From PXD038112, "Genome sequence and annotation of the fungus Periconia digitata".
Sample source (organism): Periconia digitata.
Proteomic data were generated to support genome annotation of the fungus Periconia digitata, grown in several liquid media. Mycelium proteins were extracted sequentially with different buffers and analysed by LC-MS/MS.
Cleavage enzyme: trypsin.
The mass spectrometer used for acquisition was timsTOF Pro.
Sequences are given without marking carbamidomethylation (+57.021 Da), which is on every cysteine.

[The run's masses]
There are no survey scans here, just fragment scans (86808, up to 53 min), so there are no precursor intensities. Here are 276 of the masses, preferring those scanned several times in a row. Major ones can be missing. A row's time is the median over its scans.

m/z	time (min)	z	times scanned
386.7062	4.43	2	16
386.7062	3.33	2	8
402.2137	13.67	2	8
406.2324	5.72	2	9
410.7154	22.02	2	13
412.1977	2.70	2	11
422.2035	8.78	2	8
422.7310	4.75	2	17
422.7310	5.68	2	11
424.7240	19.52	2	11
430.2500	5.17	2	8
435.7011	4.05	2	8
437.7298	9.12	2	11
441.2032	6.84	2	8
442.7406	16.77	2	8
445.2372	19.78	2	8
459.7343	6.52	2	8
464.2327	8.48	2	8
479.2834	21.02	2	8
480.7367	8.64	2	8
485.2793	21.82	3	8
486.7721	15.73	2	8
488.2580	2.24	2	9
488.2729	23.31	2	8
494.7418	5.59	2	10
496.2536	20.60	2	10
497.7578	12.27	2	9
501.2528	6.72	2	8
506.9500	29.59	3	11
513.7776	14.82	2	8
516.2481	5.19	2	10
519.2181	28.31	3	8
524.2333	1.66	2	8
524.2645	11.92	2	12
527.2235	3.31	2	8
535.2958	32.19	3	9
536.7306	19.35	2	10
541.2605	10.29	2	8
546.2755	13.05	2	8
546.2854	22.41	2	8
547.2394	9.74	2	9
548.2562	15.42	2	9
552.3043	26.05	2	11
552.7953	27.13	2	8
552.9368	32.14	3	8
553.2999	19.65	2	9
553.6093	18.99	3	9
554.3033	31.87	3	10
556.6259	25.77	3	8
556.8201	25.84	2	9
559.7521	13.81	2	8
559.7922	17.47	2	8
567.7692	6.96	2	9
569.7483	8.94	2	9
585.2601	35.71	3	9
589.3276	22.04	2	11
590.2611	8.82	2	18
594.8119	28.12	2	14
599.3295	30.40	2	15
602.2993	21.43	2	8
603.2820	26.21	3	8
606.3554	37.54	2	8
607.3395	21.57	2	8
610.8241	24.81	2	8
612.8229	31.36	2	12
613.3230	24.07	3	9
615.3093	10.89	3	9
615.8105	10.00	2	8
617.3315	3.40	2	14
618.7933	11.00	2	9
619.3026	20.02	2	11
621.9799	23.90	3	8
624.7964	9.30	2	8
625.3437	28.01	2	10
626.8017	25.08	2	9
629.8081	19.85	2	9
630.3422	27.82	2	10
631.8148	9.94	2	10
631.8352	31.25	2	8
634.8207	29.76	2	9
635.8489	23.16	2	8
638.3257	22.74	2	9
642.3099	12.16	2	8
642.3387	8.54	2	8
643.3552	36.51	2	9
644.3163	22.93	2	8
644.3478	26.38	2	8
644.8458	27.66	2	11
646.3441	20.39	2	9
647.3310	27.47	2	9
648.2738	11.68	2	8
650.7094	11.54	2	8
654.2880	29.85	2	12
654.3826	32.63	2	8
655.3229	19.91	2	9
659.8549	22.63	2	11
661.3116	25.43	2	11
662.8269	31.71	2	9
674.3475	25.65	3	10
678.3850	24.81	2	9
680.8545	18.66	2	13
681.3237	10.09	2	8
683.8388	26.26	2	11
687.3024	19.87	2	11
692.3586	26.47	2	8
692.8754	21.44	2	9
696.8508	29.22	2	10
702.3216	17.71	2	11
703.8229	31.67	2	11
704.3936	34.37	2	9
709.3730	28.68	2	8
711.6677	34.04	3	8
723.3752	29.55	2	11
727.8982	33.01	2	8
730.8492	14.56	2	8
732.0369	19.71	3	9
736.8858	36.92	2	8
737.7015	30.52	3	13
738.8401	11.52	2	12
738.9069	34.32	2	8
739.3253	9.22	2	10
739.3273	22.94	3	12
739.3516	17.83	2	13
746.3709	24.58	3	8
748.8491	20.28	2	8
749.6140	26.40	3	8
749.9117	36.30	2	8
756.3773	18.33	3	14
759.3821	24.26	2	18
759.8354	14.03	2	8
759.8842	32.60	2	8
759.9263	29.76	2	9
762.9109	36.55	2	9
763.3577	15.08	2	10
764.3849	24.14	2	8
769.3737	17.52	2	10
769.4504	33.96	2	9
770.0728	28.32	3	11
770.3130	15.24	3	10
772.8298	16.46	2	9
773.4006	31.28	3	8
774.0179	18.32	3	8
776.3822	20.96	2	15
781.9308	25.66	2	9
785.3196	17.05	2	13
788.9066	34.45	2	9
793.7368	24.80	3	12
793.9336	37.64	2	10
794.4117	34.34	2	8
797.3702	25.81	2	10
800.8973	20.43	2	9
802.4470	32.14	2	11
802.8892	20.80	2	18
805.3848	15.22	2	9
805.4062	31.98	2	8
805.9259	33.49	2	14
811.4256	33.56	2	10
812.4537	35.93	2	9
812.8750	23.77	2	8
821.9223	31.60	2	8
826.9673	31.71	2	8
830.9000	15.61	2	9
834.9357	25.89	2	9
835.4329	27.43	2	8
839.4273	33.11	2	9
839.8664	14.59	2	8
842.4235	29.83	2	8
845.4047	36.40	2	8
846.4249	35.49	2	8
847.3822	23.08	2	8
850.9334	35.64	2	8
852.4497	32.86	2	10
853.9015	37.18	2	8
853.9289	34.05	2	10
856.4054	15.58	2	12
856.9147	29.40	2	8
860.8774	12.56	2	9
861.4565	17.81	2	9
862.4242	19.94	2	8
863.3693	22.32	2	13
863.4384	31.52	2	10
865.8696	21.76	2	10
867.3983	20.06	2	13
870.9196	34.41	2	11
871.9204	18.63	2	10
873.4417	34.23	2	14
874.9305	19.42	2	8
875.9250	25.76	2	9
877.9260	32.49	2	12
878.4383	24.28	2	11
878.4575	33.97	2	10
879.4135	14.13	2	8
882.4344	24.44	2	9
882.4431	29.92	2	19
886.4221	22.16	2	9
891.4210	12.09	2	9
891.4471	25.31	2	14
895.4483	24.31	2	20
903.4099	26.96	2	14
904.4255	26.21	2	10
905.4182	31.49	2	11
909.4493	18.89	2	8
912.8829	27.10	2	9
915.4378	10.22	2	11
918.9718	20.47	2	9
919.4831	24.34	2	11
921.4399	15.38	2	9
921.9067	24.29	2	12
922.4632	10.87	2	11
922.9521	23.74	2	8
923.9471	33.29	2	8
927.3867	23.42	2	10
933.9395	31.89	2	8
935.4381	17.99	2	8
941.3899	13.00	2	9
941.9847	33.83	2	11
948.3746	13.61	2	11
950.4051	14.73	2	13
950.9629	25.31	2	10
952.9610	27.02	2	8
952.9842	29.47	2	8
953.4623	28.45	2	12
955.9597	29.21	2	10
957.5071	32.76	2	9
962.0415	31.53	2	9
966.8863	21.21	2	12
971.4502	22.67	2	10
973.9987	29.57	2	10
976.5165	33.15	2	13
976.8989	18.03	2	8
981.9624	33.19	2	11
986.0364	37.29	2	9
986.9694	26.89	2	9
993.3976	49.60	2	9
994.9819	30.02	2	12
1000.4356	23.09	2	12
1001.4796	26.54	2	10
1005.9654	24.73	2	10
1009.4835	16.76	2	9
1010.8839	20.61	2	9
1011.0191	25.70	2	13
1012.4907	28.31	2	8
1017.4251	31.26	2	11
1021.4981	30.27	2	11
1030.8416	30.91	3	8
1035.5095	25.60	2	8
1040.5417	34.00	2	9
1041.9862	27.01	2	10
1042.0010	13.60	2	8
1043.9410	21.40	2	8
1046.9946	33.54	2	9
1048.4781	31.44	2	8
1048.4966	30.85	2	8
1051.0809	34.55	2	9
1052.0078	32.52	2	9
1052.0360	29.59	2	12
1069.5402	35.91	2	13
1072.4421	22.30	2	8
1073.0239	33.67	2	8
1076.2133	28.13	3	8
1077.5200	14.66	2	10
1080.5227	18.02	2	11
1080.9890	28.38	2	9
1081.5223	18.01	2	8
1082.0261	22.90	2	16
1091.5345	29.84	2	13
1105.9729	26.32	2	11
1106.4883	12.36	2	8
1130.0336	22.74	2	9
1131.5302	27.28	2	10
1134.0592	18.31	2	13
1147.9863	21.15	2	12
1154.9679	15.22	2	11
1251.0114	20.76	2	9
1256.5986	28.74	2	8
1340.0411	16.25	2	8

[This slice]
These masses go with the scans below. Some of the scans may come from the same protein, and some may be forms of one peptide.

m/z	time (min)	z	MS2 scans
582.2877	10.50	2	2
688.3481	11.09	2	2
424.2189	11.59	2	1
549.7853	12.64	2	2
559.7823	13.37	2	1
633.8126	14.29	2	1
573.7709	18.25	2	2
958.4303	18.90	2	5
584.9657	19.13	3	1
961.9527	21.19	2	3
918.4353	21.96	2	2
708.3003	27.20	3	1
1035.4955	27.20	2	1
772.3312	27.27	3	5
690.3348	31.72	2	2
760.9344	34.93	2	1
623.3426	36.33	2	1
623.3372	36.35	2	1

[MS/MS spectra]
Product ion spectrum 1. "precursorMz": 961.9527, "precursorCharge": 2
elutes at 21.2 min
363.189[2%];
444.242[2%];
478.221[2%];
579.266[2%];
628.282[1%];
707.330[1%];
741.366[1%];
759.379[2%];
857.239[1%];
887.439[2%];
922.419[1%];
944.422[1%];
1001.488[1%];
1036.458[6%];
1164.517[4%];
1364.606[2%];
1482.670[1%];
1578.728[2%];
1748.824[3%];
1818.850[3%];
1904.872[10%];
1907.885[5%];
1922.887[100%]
Peptide call: SSGLVDSLQNNTQTDSTR (99%)
Annotation: parent (1922.887), y9 (1036.458), y10 (1164.517), y16 (1748.824), y17-NH3 (1818.850), y14 (1578.728), b8 (759.379), b9 (887.439), y5 (579.266), y4 (478.221), y12 (1364.606), b5 (444.242), y8 (922.419), b8-H2O (741.366), b10 (1001.488), b7-H2O (628.282), y6 (707.330)

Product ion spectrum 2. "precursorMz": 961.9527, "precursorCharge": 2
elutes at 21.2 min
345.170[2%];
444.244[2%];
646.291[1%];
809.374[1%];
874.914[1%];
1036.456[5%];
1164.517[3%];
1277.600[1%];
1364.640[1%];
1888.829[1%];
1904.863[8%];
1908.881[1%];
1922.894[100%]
The same precursor as scan 1 and at about the same time. The peaks in common include that scan's b5, y9 and y10.
Peptide call: SSGLVDSLQNNTQTDSTR (90%)
Annotation: parent (1922.894), y9 (1036.456), y10 (1164.517), b4 (345.170), b5 (444.244), y11 (1277.600), y12 (1364.640), b7 (646.291), y16++ (874.914)

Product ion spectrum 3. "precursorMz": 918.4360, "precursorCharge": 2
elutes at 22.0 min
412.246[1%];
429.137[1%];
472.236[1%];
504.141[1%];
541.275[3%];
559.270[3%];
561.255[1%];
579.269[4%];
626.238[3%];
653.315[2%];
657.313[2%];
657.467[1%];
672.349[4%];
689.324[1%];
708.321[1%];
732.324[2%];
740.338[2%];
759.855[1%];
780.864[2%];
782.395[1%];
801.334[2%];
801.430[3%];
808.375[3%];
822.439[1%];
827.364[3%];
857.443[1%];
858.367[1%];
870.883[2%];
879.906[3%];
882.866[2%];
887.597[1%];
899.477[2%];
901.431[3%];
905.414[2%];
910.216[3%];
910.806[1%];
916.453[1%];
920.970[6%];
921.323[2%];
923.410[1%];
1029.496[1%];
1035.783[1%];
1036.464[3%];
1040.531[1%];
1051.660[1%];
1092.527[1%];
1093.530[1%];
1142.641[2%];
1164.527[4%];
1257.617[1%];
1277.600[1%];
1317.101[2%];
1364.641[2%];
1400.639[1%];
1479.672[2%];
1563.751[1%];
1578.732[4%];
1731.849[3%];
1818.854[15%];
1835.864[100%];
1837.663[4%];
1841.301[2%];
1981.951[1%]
Relative to scan 1, the neutral mass is about 87.03 Da lighter. Recurring here: scan 1's y5, y9, y10 and y14. Moved by the same mass: that scan's b8 to 672.349 (b7 here), y12 to 1277.600 (y11 here).
Peptide call: SGLVDSLQNNTQTDSTR (99%)
Annotation: parent (1835.864), b7 (672.349), y10 (1164.527), y14 (1578.732), y5 (579.269), y7 (808.375), y9 (1036.464), y16-NH3 (1731.849), b6 (559.270), y8-NH3 (905.414), y12 (1364.641), y13 (1479.672), y14-H2O++ (780.864), y13++ (740.338), b12 (1257.617), b5 (472.236), b8-H2O (782.395), y6-H2O (689.324), y5-H2O (561.255), y11 (1277.600)

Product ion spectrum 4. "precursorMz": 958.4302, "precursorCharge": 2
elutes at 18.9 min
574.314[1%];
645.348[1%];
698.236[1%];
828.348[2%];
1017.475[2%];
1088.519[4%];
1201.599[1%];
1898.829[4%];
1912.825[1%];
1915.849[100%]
Peptide call: none found

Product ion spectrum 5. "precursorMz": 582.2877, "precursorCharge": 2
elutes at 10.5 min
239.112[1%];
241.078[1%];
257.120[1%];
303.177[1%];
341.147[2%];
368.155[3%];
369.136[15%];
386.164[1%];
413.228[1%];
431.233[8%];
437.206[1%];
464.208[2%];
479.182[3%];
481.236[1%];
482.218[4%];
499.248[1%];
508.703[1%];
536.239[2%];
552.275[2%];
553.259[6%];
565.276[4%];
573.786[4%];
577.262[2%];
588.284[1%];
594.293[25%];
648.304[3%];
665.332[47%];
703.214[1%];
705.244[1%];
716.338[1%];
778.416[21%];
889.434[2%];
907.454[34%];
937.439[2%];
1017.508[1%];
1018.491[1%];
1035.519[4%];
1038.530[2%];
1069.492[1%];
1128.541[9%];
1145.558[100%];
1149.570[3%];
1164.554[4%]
Peptide call: QQELAYQQR (99%)
Annotation: y5 (665.332), y7 (907.454), y4 (594.293), y6 (778.416), b3-NH3 (369.136), y3 (431.233), b5-NH3 (553.259), y8 (1035.519), b4-NH3 (482.218), y5-NH3 (648.304), b3-H2O (368.155), y4-NH3 (577.262), b5-H2O (552.275), y7-H2O (889.434), y2 (303.177), b3 (386.164), y8-NH3 (1018.491), y8-H2O (1017.508), b2-H2O (239.112), b4 (499.248), b4-H2O (481.236), b2 (257.120)

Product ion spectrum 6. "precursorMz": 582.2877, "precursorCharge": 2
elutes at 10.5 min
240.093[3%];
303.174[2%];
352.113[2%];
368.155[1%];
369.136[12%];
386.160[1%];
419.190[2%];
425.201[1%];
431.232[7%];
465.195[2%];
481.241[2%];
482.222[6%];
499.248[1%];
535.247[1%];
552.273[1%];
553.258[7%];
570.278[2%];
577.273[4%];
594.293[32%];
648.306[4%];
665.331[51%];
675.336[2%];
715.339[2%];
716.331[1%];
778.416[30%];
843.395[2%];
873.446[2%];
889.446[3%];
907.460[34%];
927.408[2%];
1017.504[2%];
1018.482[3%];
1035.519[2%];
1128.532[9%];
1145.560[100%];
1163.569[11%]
Same precursor as scan 5 and at about the same time. Shared peaks include that scan's b4, y2, y3, y4, y5, y6, y7 and y8.
Peptide call: QQELAYQQR (99%)
Annotation: y5 (665.331), y7 (907.460), y4 (594.293), y6 (778.416), b3-NH3 (369.136), parent (1163.569), b5-NH3 (553.258), y3 (431.232), b4-NH3 (482.222), y4-NH3 (577.273), y5-NH3 (648.306), y8-NH3 (1018.482), b2-NH3 (240.093), y7-H2O (889.446), b6-H2O (715.339), y8-H2O (1017.504), y8 (1035.519), b4-H2O (481.241), b7-H2O (843.395), y2 (303.174), b5 (570.278), b5-H2O (552.273), b3 (386.160), b4 (499.248), b3-H2O (368.155), b6-NH3 (716.331)

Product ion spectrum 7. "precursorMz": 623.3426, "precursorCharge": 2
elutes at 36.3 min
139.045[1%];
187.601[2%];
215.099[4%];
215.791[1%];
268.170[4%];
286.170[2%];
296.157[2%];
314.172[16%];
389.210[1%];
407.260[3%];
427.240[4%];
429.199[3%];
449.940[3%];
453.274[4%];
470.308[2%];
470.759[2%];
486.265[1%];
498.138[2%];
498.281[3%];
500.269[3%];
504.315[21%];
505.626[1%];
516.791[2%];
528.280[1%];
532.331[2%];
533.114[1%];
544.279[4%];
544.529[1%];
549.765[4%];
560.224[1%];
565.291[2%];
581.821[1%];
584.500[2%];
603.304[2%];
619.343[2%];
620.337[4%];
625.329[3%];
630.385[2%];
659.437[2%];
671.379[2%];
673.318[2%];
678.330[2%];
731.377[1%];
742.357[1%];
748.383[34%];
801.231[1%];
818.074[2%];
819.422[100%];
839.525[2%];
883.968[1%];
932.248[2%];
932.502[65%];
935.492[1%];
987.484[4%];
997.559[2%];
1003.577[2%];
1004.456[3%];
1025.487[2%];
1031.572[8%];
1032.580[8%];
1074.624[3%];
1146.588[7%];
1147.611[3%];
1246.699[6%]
Peptide call: VDVLAEDPFLK (90%)
Annotation: y7 (819.422), y8 (932.502), y6 (748.383), y4 (504.315), b3 (314.172), y9 isotope (1032.580), y9 (1031.572), y10 (1146.588), b2 (215.099), b5 (498.281), y3 (407.260), b3-H2O (296.157), a3 (286.170), y10-NH3++ (565.291), y5 (619.343), b7 (742.357)

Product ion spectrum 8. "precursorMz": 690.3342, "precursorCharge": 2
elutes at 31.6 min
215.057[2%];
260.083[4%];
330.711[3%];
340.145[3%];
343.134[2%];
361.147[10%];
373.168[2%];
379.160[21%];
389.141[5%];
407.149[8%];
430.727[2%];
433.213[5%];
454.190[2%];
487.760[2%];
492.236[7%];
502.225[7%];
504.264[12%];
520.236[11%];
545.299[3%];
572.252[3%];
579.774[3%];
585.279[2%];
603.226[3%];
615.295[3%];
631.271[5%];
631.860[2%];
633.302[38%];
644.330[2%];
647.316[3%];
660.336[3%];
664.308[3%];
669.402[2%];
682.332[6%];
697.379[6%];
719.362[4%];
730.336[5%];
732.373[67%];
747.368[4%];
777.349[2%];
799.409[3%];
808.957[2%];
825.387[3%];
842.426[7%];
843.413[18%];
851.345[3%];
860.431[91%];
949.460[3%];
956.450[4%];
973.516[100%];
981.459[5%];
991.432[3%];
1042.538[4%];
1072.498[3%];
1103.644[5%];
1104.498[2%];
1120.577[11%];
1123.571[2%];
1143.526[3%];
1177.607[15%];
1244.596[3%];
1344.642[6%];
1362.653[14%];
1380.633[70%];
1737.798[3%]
Peptide call: SDGFLQVEDLEK (99%)
Annotation: y8 (973.516), y7 (860.431), y6 (732.373), y5 (633.302), a4 (379.160), y7-NH3 (843.413), y10 (1177.607), y4 (504.264), y9 (1120.577), b5 (520.236), b4 (407.149), y7-H2O (842.426), b5-H2O (502.225), b4-H2O (389.141), b7-NH3 (730.336), b6-NH3 (631.271), b3 (260.083), b7 (747.368), b9 (991.432), y5-H2O (615.295), b10 (1104.498), y7++ (430.727)

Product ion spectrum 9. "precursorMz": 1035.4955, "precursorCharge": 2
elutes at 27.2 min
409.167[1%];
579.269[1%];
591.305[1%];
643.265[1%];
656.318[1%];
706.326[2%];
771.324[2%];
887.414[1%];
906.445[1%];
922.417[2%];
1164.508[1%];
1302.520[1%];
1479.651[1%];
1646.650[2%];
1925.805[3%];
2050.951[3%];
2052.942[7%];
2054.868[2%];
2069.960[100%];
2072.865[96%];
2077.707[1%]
Compared with scan 1, this peptide measures about 147.09 Da heavier. Recurring here: that scan's y5, y8 and y10. Moved by the same mass: scan 1's b8 to 906.445 (b9 here).
Peptide call: FSSGLVDSLQNNTQTDSTR (60%)
Annotation: parent (2069.960), y8 (922.417), b7 (706.326), y5 (579.269), y10 (1164.508), b6 (591.305), b9 (906.445), y13 (1479.651)

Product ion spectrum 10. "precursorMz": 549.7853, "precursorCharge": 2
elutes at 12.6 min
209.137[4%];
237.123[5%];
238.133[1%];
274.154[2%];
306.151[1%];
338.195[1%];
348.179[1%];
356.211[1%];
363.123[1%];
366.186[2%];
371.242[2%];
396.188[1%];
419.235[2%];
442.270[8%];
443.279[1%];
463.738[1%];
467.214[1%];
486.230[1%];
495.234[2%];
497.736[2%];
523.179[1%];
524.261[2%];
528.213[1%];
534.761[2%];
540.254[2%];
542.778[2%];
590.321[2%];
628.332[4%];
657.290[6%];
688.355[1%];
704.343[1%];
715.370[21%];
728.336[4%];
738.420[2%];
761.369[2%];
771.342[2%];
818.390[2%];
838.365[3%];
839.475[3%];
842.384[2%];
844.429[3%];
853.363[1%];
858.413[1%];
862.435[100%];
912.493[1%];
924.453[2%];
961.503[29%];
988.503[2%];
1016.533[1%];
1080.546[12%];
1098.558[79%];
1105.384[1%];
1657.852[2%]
Peptide call: HVFSADAPVR (99%)
Annotation: y8 (862.435), parent (1098.558), y9 (961.503), y7 (715.370), y4 (442.270), b6 (657.290), y6 (628.332), b7 (728.336), a2 (209.137), y8-H2O (844.429), y3 (371.242), b3-H2O (366.186), b5-H2O (524.261), b9 (924.453), a3 (356.211)

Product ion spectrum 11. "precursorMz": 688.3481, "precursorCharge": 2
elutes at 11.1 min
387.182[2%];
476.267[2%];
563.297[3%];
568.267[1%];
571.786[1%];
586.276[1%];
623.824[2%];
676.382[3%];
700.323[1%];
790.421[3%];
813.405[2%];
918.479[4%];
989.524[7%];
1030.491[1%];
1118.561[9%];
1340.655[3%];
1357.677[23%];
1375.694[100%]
Peptide call: EKEAQNLSELSK (99%)
Annotation: parent (1375.694), y10 (1118.561), y9 (989.524), y8 (918.479), y6 (676.382), y7 (790.421), y5 (563.297), b3 (387.182), y4 (476.267), y11++ (623.824), b7 (813.405), b5 (586.276), b6 (700.323), b5-H2O (568.267), b10++ (571.786)

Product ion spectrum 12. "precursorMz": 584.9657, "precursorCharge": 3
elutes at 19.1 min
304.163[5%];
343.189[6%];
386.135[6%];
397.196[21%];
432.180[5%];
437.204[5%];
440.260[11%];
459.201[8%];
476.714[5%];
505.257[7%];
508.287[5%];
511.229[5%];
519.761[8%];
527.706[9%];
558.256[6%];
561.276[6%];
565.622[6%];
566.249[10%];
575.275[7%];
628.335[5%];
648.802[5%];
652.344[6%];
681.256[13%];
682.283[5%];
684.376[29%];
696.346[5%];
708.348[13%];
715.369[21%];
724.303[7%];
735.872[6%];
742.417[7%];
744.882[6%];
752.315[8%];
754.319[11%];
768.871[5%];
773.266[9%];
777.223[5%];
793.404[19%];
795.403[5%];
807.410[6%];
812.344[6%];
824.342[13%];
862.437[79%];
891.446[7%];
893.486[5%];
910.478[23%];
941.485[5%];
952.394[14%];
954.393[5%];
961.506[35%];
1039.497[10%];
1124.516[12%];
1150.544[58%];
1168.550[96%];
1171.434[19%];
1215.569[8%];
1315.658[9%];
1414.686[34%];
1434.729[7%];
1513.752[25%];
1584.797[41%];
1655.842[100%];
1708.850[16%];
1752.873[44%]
Relative to scan 10, the neutral mass is about 654.32 Da heavier. Shared peaks include that scan's y6, y7, y8 and y9.
Peptide call: PAAVTSQHVFSADAPVR (99%)
Annotation: y16 (1655.842), y8 (862.437), y15 (1584.797), y9 (961.506), y13 (1414.686), y14 (1513.752), y7 (715.369), b10++ (519.761), y14+++ (505.257), b9 (891.446), y6 (628.335)

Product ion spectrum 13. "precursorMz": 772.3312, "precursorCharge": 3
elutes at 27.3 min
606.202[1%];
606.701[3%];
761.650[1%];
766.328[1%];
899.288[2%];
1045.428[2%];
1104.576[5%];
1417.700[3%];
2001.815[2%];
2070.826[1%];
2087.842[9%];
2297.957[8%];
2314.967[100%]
Peptide call: NLSGESEQPTDPSLTESLTEK with an iron(III) ion in place of three protons (+52.911 Da); the site is not settled (40%)
Annotation: parent (2314.967), y19 (2087.842), y10 (1104.576), y13 (1417.700), parent-H2O+++ (766.328), y19-NH3 (2070.826)

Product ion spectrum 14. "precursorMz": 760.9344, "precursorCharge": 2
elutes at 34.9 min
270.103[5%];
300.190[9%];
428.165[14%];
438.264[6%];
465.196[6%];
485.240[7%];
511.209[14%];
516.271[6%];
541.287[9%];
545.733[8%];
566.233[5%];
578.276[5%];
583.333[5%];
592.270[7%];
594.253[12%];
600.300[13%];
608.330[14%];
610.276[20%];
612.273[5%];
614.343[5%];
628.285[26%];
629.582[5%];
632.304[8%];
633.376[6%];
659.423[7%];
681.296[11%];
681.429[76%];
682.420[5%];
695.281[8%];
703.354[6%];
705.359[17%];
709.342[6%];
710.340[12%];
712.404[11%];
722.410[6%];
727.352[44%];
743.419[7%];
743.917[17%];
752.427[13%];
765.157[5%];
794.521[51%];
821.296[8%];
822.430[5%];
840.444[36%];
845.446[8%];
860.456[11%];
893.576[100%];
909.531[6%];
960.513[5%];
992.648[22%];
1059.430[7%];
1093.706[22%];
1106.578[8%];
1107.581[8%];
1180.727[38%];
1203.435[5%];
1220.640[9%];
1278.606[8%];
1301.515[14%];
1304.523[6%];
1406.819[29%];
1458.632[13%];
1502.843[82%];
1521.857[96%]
Peptide call: NPESTVVLPLGPLGK (99%)
Annotation: y9 (893.576), y7 (681.429), y8 (794.521), b7 (727.352), y12 (1180.727), b8 (840.444), y14 (1406.819), b6 (628.285), y11 (1093.706), y10 (992.648), b6-H2O (610.276), b5-H2O (511.209), parent-NH3++ (752.427), a6 (600.300), b7-NH3 (710.340), y3-NH3 (300.190), b7-H2O (709.342), b8-H2O (822.430)

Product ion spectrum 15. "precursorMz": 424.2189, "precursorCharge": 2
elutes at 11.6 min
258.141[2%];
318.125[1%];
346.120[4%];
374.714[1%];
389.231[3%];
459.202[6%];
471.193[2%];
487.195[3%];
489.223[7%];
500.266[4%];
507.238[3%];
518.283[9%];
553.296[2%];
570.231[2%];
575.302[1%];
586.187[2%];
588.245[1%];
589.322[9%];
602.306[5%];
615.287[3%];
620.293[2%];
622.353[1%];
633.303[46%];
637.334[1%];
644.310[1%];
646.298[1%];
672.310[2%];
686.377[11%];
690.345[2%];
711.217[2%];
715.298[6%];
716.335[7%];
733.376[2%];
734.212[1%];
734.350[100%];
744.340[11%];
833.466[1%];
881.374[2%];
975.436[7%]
Peptide call: LTDELEK (75%)
Annotation: y6 (734.350), y5 (633.303), y4 (518.283), y6-H2O (716.335), b4 (459.202), y4-H2O (500.266), y5-H2O (615.287), y2-H2O (258.141)

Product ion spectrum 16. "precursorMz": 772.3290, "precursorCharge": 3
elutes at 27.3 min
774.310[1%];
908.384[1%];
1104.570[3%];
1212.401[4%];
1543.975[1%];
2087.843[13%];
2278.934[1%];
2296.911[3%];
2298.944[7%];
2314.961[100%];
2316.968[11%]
Peptide call: NLSGESEQPTDPSLTESLTEK with an iron(III) ion in place of three protons (+52.911 Da) (unlocalised) (35%)
Annotation: parent (2314.961), y19 (2087.843), y10 (1104.570)

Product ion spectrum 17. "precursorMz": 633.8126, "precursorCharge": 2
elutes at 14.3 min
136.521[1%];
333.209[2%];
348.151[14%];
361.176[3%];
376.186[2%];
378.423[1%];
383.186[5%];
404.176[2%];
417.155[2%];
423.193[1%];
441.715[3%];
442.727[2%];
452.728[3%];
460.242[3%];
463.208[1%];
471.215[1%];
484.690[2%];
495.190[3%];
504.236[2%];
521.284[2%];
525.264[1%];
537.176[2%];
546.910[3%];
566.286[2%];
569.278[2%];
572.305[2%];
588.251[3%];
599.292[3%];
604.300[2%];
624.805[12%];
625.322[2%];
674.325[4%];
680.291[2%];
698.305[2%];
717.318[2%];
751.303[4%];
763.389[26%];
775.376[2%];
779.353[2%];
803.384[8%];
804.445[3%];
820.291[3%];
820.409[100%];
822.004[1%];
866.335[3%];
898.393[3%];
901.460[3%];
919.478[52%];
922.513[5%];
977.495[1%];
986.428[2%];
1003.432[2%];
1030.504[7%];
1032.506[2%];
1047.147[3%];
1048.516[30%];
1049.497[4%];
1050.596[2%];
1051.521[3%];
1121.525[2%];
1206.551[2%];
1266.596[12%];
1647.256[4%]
Peptide call: AFEVGQNTSSVK (99%)
Annotation: y8 (820.409), y9 (919.478), y10 (1048.516), y7 (763.389), b3 (348.151), parent-H2O++ (624.805), y8-NH3 (803.384), y10-H2O (1030.504), y9-H2O (901.460), y9++ (460.242), y3 (333.209), internal FEV (376.186), b10-H2O (1003.432), b5 (504.236), y5 (521.284)

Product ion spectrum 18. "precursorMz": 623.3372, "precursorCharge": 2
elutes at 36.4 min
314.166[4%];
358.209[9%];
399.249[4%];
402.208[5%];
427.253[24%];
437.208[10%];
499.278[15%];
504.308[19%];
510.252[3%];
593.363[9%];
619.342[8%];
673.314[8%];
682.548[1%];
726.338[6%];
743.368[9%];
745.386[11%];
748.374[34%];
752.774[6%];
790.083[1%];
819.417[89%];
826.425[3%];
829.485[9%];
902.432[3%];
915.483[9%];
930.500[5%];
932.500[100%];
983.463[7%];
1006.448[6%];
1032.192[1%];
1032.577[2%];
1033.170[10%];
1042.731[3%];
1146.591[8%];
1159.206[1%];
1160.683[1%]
Same precursor as scan 7 and at about the same time. Shared peaks include scan 7's b3, y4, y5, y6, y7, y8 and y10.
Peptide call: VDVLAEDPFLK (99%)
Annotation: y8 (932.500), y7 (819.417), y6 (748.374), b4 (427.253), y4 (504.308), internal PFL (358.209), y8-NH3 (915.483), y5 (619.342), y10 (1146.591), b3 (314.166)

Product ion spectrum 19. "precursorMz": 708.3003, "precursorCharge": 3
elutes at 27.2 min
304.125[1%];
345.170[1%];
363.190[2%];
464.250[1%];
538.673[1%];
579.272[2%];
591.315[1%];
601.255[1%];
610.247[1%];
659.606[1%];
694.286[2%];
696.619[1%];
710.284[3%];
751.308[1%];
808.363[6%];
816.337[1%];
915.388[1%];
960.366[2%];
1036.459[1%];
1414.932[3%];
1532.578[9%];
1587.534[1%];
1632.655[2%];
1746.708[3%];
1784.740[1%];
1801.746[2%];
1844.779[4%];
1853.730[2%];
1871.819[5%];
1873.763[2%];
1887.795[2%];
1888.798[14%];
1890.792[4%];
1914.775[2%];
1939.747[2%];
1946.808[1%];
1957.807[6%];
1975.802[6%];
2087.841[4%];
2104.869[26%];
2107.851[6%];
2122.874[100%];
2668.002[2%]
Peptide call: FSSGLVDSLQNNTQTDSTR, carrying an iron(III) ion in place of three protons (+52.911 Da) at an undetermined site (40%)
Annotation: parent (2122.874), y17 (1888.798), y13 (1532.578), y18 (1975.802), y18-H2O (1957.807), y5 (579.272), y16 (1801.746), b6 (591.315), y14++ (816.337), y9 (1036.459), y6-H2O++ (345.170), y16-NH3 (1784.740), y16+++ (601.255), b3-H2O (304.125)

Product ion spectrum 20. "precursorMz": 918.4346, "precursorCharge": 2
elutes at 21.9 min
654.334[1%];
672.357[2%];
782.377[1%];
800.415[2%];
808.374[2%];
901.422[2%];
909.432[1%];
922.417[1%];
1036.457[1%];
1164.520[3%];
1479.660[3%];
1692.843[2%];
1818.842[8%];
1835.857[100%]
The same precursor as scan 3 and at about the same time. The peaks in common include scan 3's b7, y7, y9, y10 and y13.
Peptide call: SGLVDSLQNNTQTDSTR (90%)
Annotation: parent (1835.857), y10 (1164.520), y13 (1479.660), b8 (800.415), b7 (672.357), y7 (808.374), y8 (922.417), y9 (1036.457), b7-H2O (654.334), parent-H2O++ (909.432)

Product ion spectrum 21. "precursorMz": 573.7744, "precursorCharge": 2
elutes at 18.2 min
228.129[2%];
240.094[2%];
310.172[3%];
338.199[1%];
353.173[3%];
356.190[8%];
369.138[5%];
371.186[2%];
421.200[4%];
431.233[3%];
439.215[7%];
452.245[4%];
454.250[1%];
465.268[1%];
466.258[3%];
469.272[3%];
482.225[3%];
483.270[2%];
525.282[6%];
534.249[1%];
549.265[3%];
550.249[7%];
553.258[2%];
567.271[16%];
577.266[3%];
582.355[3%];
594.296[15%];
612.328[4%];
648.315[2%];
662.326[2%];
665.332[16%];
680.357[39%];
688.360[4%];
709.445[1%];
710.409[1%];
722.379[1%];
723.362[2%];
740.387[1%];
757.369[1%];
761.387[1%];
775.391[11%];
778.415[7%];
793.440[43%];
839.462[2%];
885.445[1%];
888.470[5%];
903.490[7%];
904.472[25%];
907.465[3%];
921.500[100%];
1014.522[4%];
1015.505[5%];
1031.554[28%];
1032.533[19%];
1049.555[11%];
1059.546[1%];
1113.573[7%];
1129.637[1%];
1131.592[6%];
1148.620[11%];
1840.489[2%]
Relative to scan 5, this peptide measures about 17.03 Da lighter. The peaks in common include that scan's y3, y4, y5, y6 and y7. Shifted by that mass: that scan's b2 to 240.094, b3 to 369.138, b4 to 482.225.
Peptide call: [Gln->pyro-Glu]-QQELAYQQR (90%)
Annotation: y5 (665.332), y4 (594.296), y6 (778.415), b3 (369.138), b4 (482.225), y3 (431.233), y4-NH3 (577.266), y7 (907.465), b5 (553.258), b2 (240.094), y6-NH3 (761.387)

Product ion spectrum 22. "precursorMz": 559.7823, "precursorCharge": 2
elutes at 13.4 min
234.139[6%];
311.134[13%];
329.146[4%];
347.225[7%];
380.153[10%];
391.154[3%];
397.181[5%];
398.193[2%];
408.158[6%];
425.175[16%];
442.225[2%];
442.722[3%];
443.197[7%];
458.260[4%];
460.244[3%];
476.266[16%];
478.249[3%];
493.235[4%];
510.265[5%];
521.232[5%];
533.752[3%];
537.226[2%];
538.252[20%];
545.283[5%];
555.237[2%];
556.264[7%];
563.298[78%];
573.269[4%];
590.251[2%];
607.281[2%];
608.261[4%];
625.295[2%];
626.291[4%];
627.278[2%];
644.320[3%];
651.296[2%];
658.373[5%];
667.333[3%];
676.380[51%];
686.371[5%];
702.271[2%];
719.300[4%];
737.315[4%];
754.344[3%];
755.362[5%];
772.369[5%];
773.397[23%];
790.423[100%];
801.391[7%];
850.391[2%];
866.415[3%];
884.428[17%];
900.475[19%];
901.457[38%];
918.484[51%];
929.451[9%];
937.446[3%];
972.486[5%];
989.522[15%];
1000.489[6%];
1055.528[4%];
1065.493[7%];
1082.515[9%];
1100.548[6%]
Relative to scan 11, the neutral mass is about 257.13 Da lighter. Shared peaks include that scan's y4, y5, y6, y7, y8 and y9. Moved by the same mass: scan 11's b5 to 329.146 (b3 here), b7 to 556.264 (b5 here).
Peptide call: EAQNLSELSK (99%)
Annotation: y7 (790.423), y5 (563.298), y8 (918.484), y6 (676.380), y8-NH3 (901.457), y7-NH3 (773.397), b5-H2O (538.252), y8-H2O (900.475), b4-H2O (425.175), y4 (476.266), y9 (989.522), b3-H2O (311.134), y3 (347.225), b5 (556.264), y2 (234.139), y5-H2O (545.283), y9-NH3 (972.486), y6-H2O (658.373), b3 (329.146), y4-H2O (458.260), b7-H2O (754.344), b6-H2O (625.295)

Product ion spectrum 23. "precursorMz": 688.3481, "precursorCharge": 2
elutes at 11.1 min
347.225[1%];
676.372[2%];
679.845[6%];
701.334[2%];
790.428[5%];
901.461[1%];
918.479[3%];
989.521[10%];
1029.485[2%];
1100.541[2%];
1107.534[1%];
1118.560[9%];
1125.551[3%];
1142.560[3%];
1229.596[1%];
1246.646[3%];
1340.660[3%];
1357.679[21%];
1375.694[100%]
The same precursor as scan 11 and at about the same time. Shared peaks include scan 11's y6, y7, y8, y9 and y10.
Peptide call: EKEAQNLSELSK (99%)
Annotation: parent (1375.694), y9 (989.521), y10 (1118.560), parent-NH3++ (679.845), y7 (790.428), y8 (918.479), b10-NH3 (1125.551), y11 (1246.646), b10 (1142.560), y6 (676.372), y10-H2O (1100.541), b9 (1029.485), b11 (1229.596), y8-NH3 (901.461), y3 (347.225)

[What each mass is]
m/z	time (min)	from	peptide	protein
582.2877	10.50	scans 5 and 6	QQELAYQQR	DUF1690-domain-containing protein (A0A9W4UMP8)
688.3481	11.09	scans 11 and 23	EKEAQNLSELSK	DUF1690-domain-containing protein (A0A9W4UMP8)
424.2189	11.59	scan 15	LTDELEK (uncertain)	DUF1690-domain-containing protein (A0A9W4UMP8), if the peptide is right
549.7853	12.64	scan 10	HVFSADAPVR	DUF1690-domain-containing protein (A0A9W4UMP8)
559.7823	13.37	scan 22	EAQNLSELSK	DUF1690-domain-containing protein (A0A9W4UMP8)
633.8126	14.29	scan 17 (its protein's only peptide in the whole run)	AFEVGQNTSSVK	Mitochondrial ribosomal protein L1 (A0A9W4U518) (rests on one peptide)
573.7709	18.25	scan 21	[Gln->pyro-Glu]-QQELAYQQR	DUF1690-domain-containing protein (A0A9W4UMP8)
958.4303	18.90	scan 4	unlabelled	-
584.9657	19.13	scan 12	PAAVTSQHVFSADAPVR	DUF1690-domain-containing protein (A0A9W4UMP8)
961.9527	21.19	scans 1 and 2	SSGLVDSLQNNTQTDSTR	DUF1690-domain-containing protein (A0A9W4UMP8)
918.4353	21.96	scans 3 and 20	SGLVDSLQNNTQTDSTR	DUF1690-domain-containing protein (A0A9W4UMP8)
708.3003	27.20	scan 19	FSSGLVDSLQNNTQTDSTR with an iron(III) ion in place of three protons (+52.911 Da) (unlocalised) (only a guess)	DUF1690-domain-containing protein (A0A9W4UMP8), if the peptide is right
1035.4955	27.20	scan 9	FSSGLVDSLQNNTQTDSTR (uncertain)	DUF1690-domain-containing protein (A0A9W4UMP8), if the peptide is right
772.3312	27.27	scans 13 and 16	NLSGESEQPTDPSLTESLTEK + an iron(III) ion in place of three protons (+52.911 Da) (site open) (only a guess)	DUF1690-domain-containing protein (A0A9W4UMP8), if the peptide is right
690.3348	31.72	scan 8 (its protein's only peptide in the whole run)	SDGFLQVEDLEK	Centromere protein X (A0A9W4UIU6) (rests on one peptide)
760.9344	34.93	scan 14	NPESTVVLPLGPLGK	FAD-binding domain-containing protein (A0A9W4URJ3)
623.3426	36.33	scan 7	VDVLAEDPFLK	FAD-binding domain-containing protein (A0A9W4URJ3)
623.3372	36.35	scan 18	VDVLAEDPFLK	FAD-binding domain-containing protein (A0A9W4URJ3)

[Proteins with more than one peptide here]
- Scans 1, 2, 3, 5, 6, 10, 11, 12, 20, 21, 22 and 23: 7 peptides of DUF1690-domain-containing protein (PDIGIT_LOCUS12693, A0A9W4UMP8). These scans cover residues 8-24, 26-43, 46-54 and 64-75 of its 190 residues. Scans 9, 13, 15, 16 and 19 may belong here too.
- Scans 7, 14 and 18: 2 peptides of FAD-binding domain-containing protein (PDIGIT_LOCUS13719, A0A9W4URJ3). These scans cover residues 92-106 and 358-368 of its 402 residues.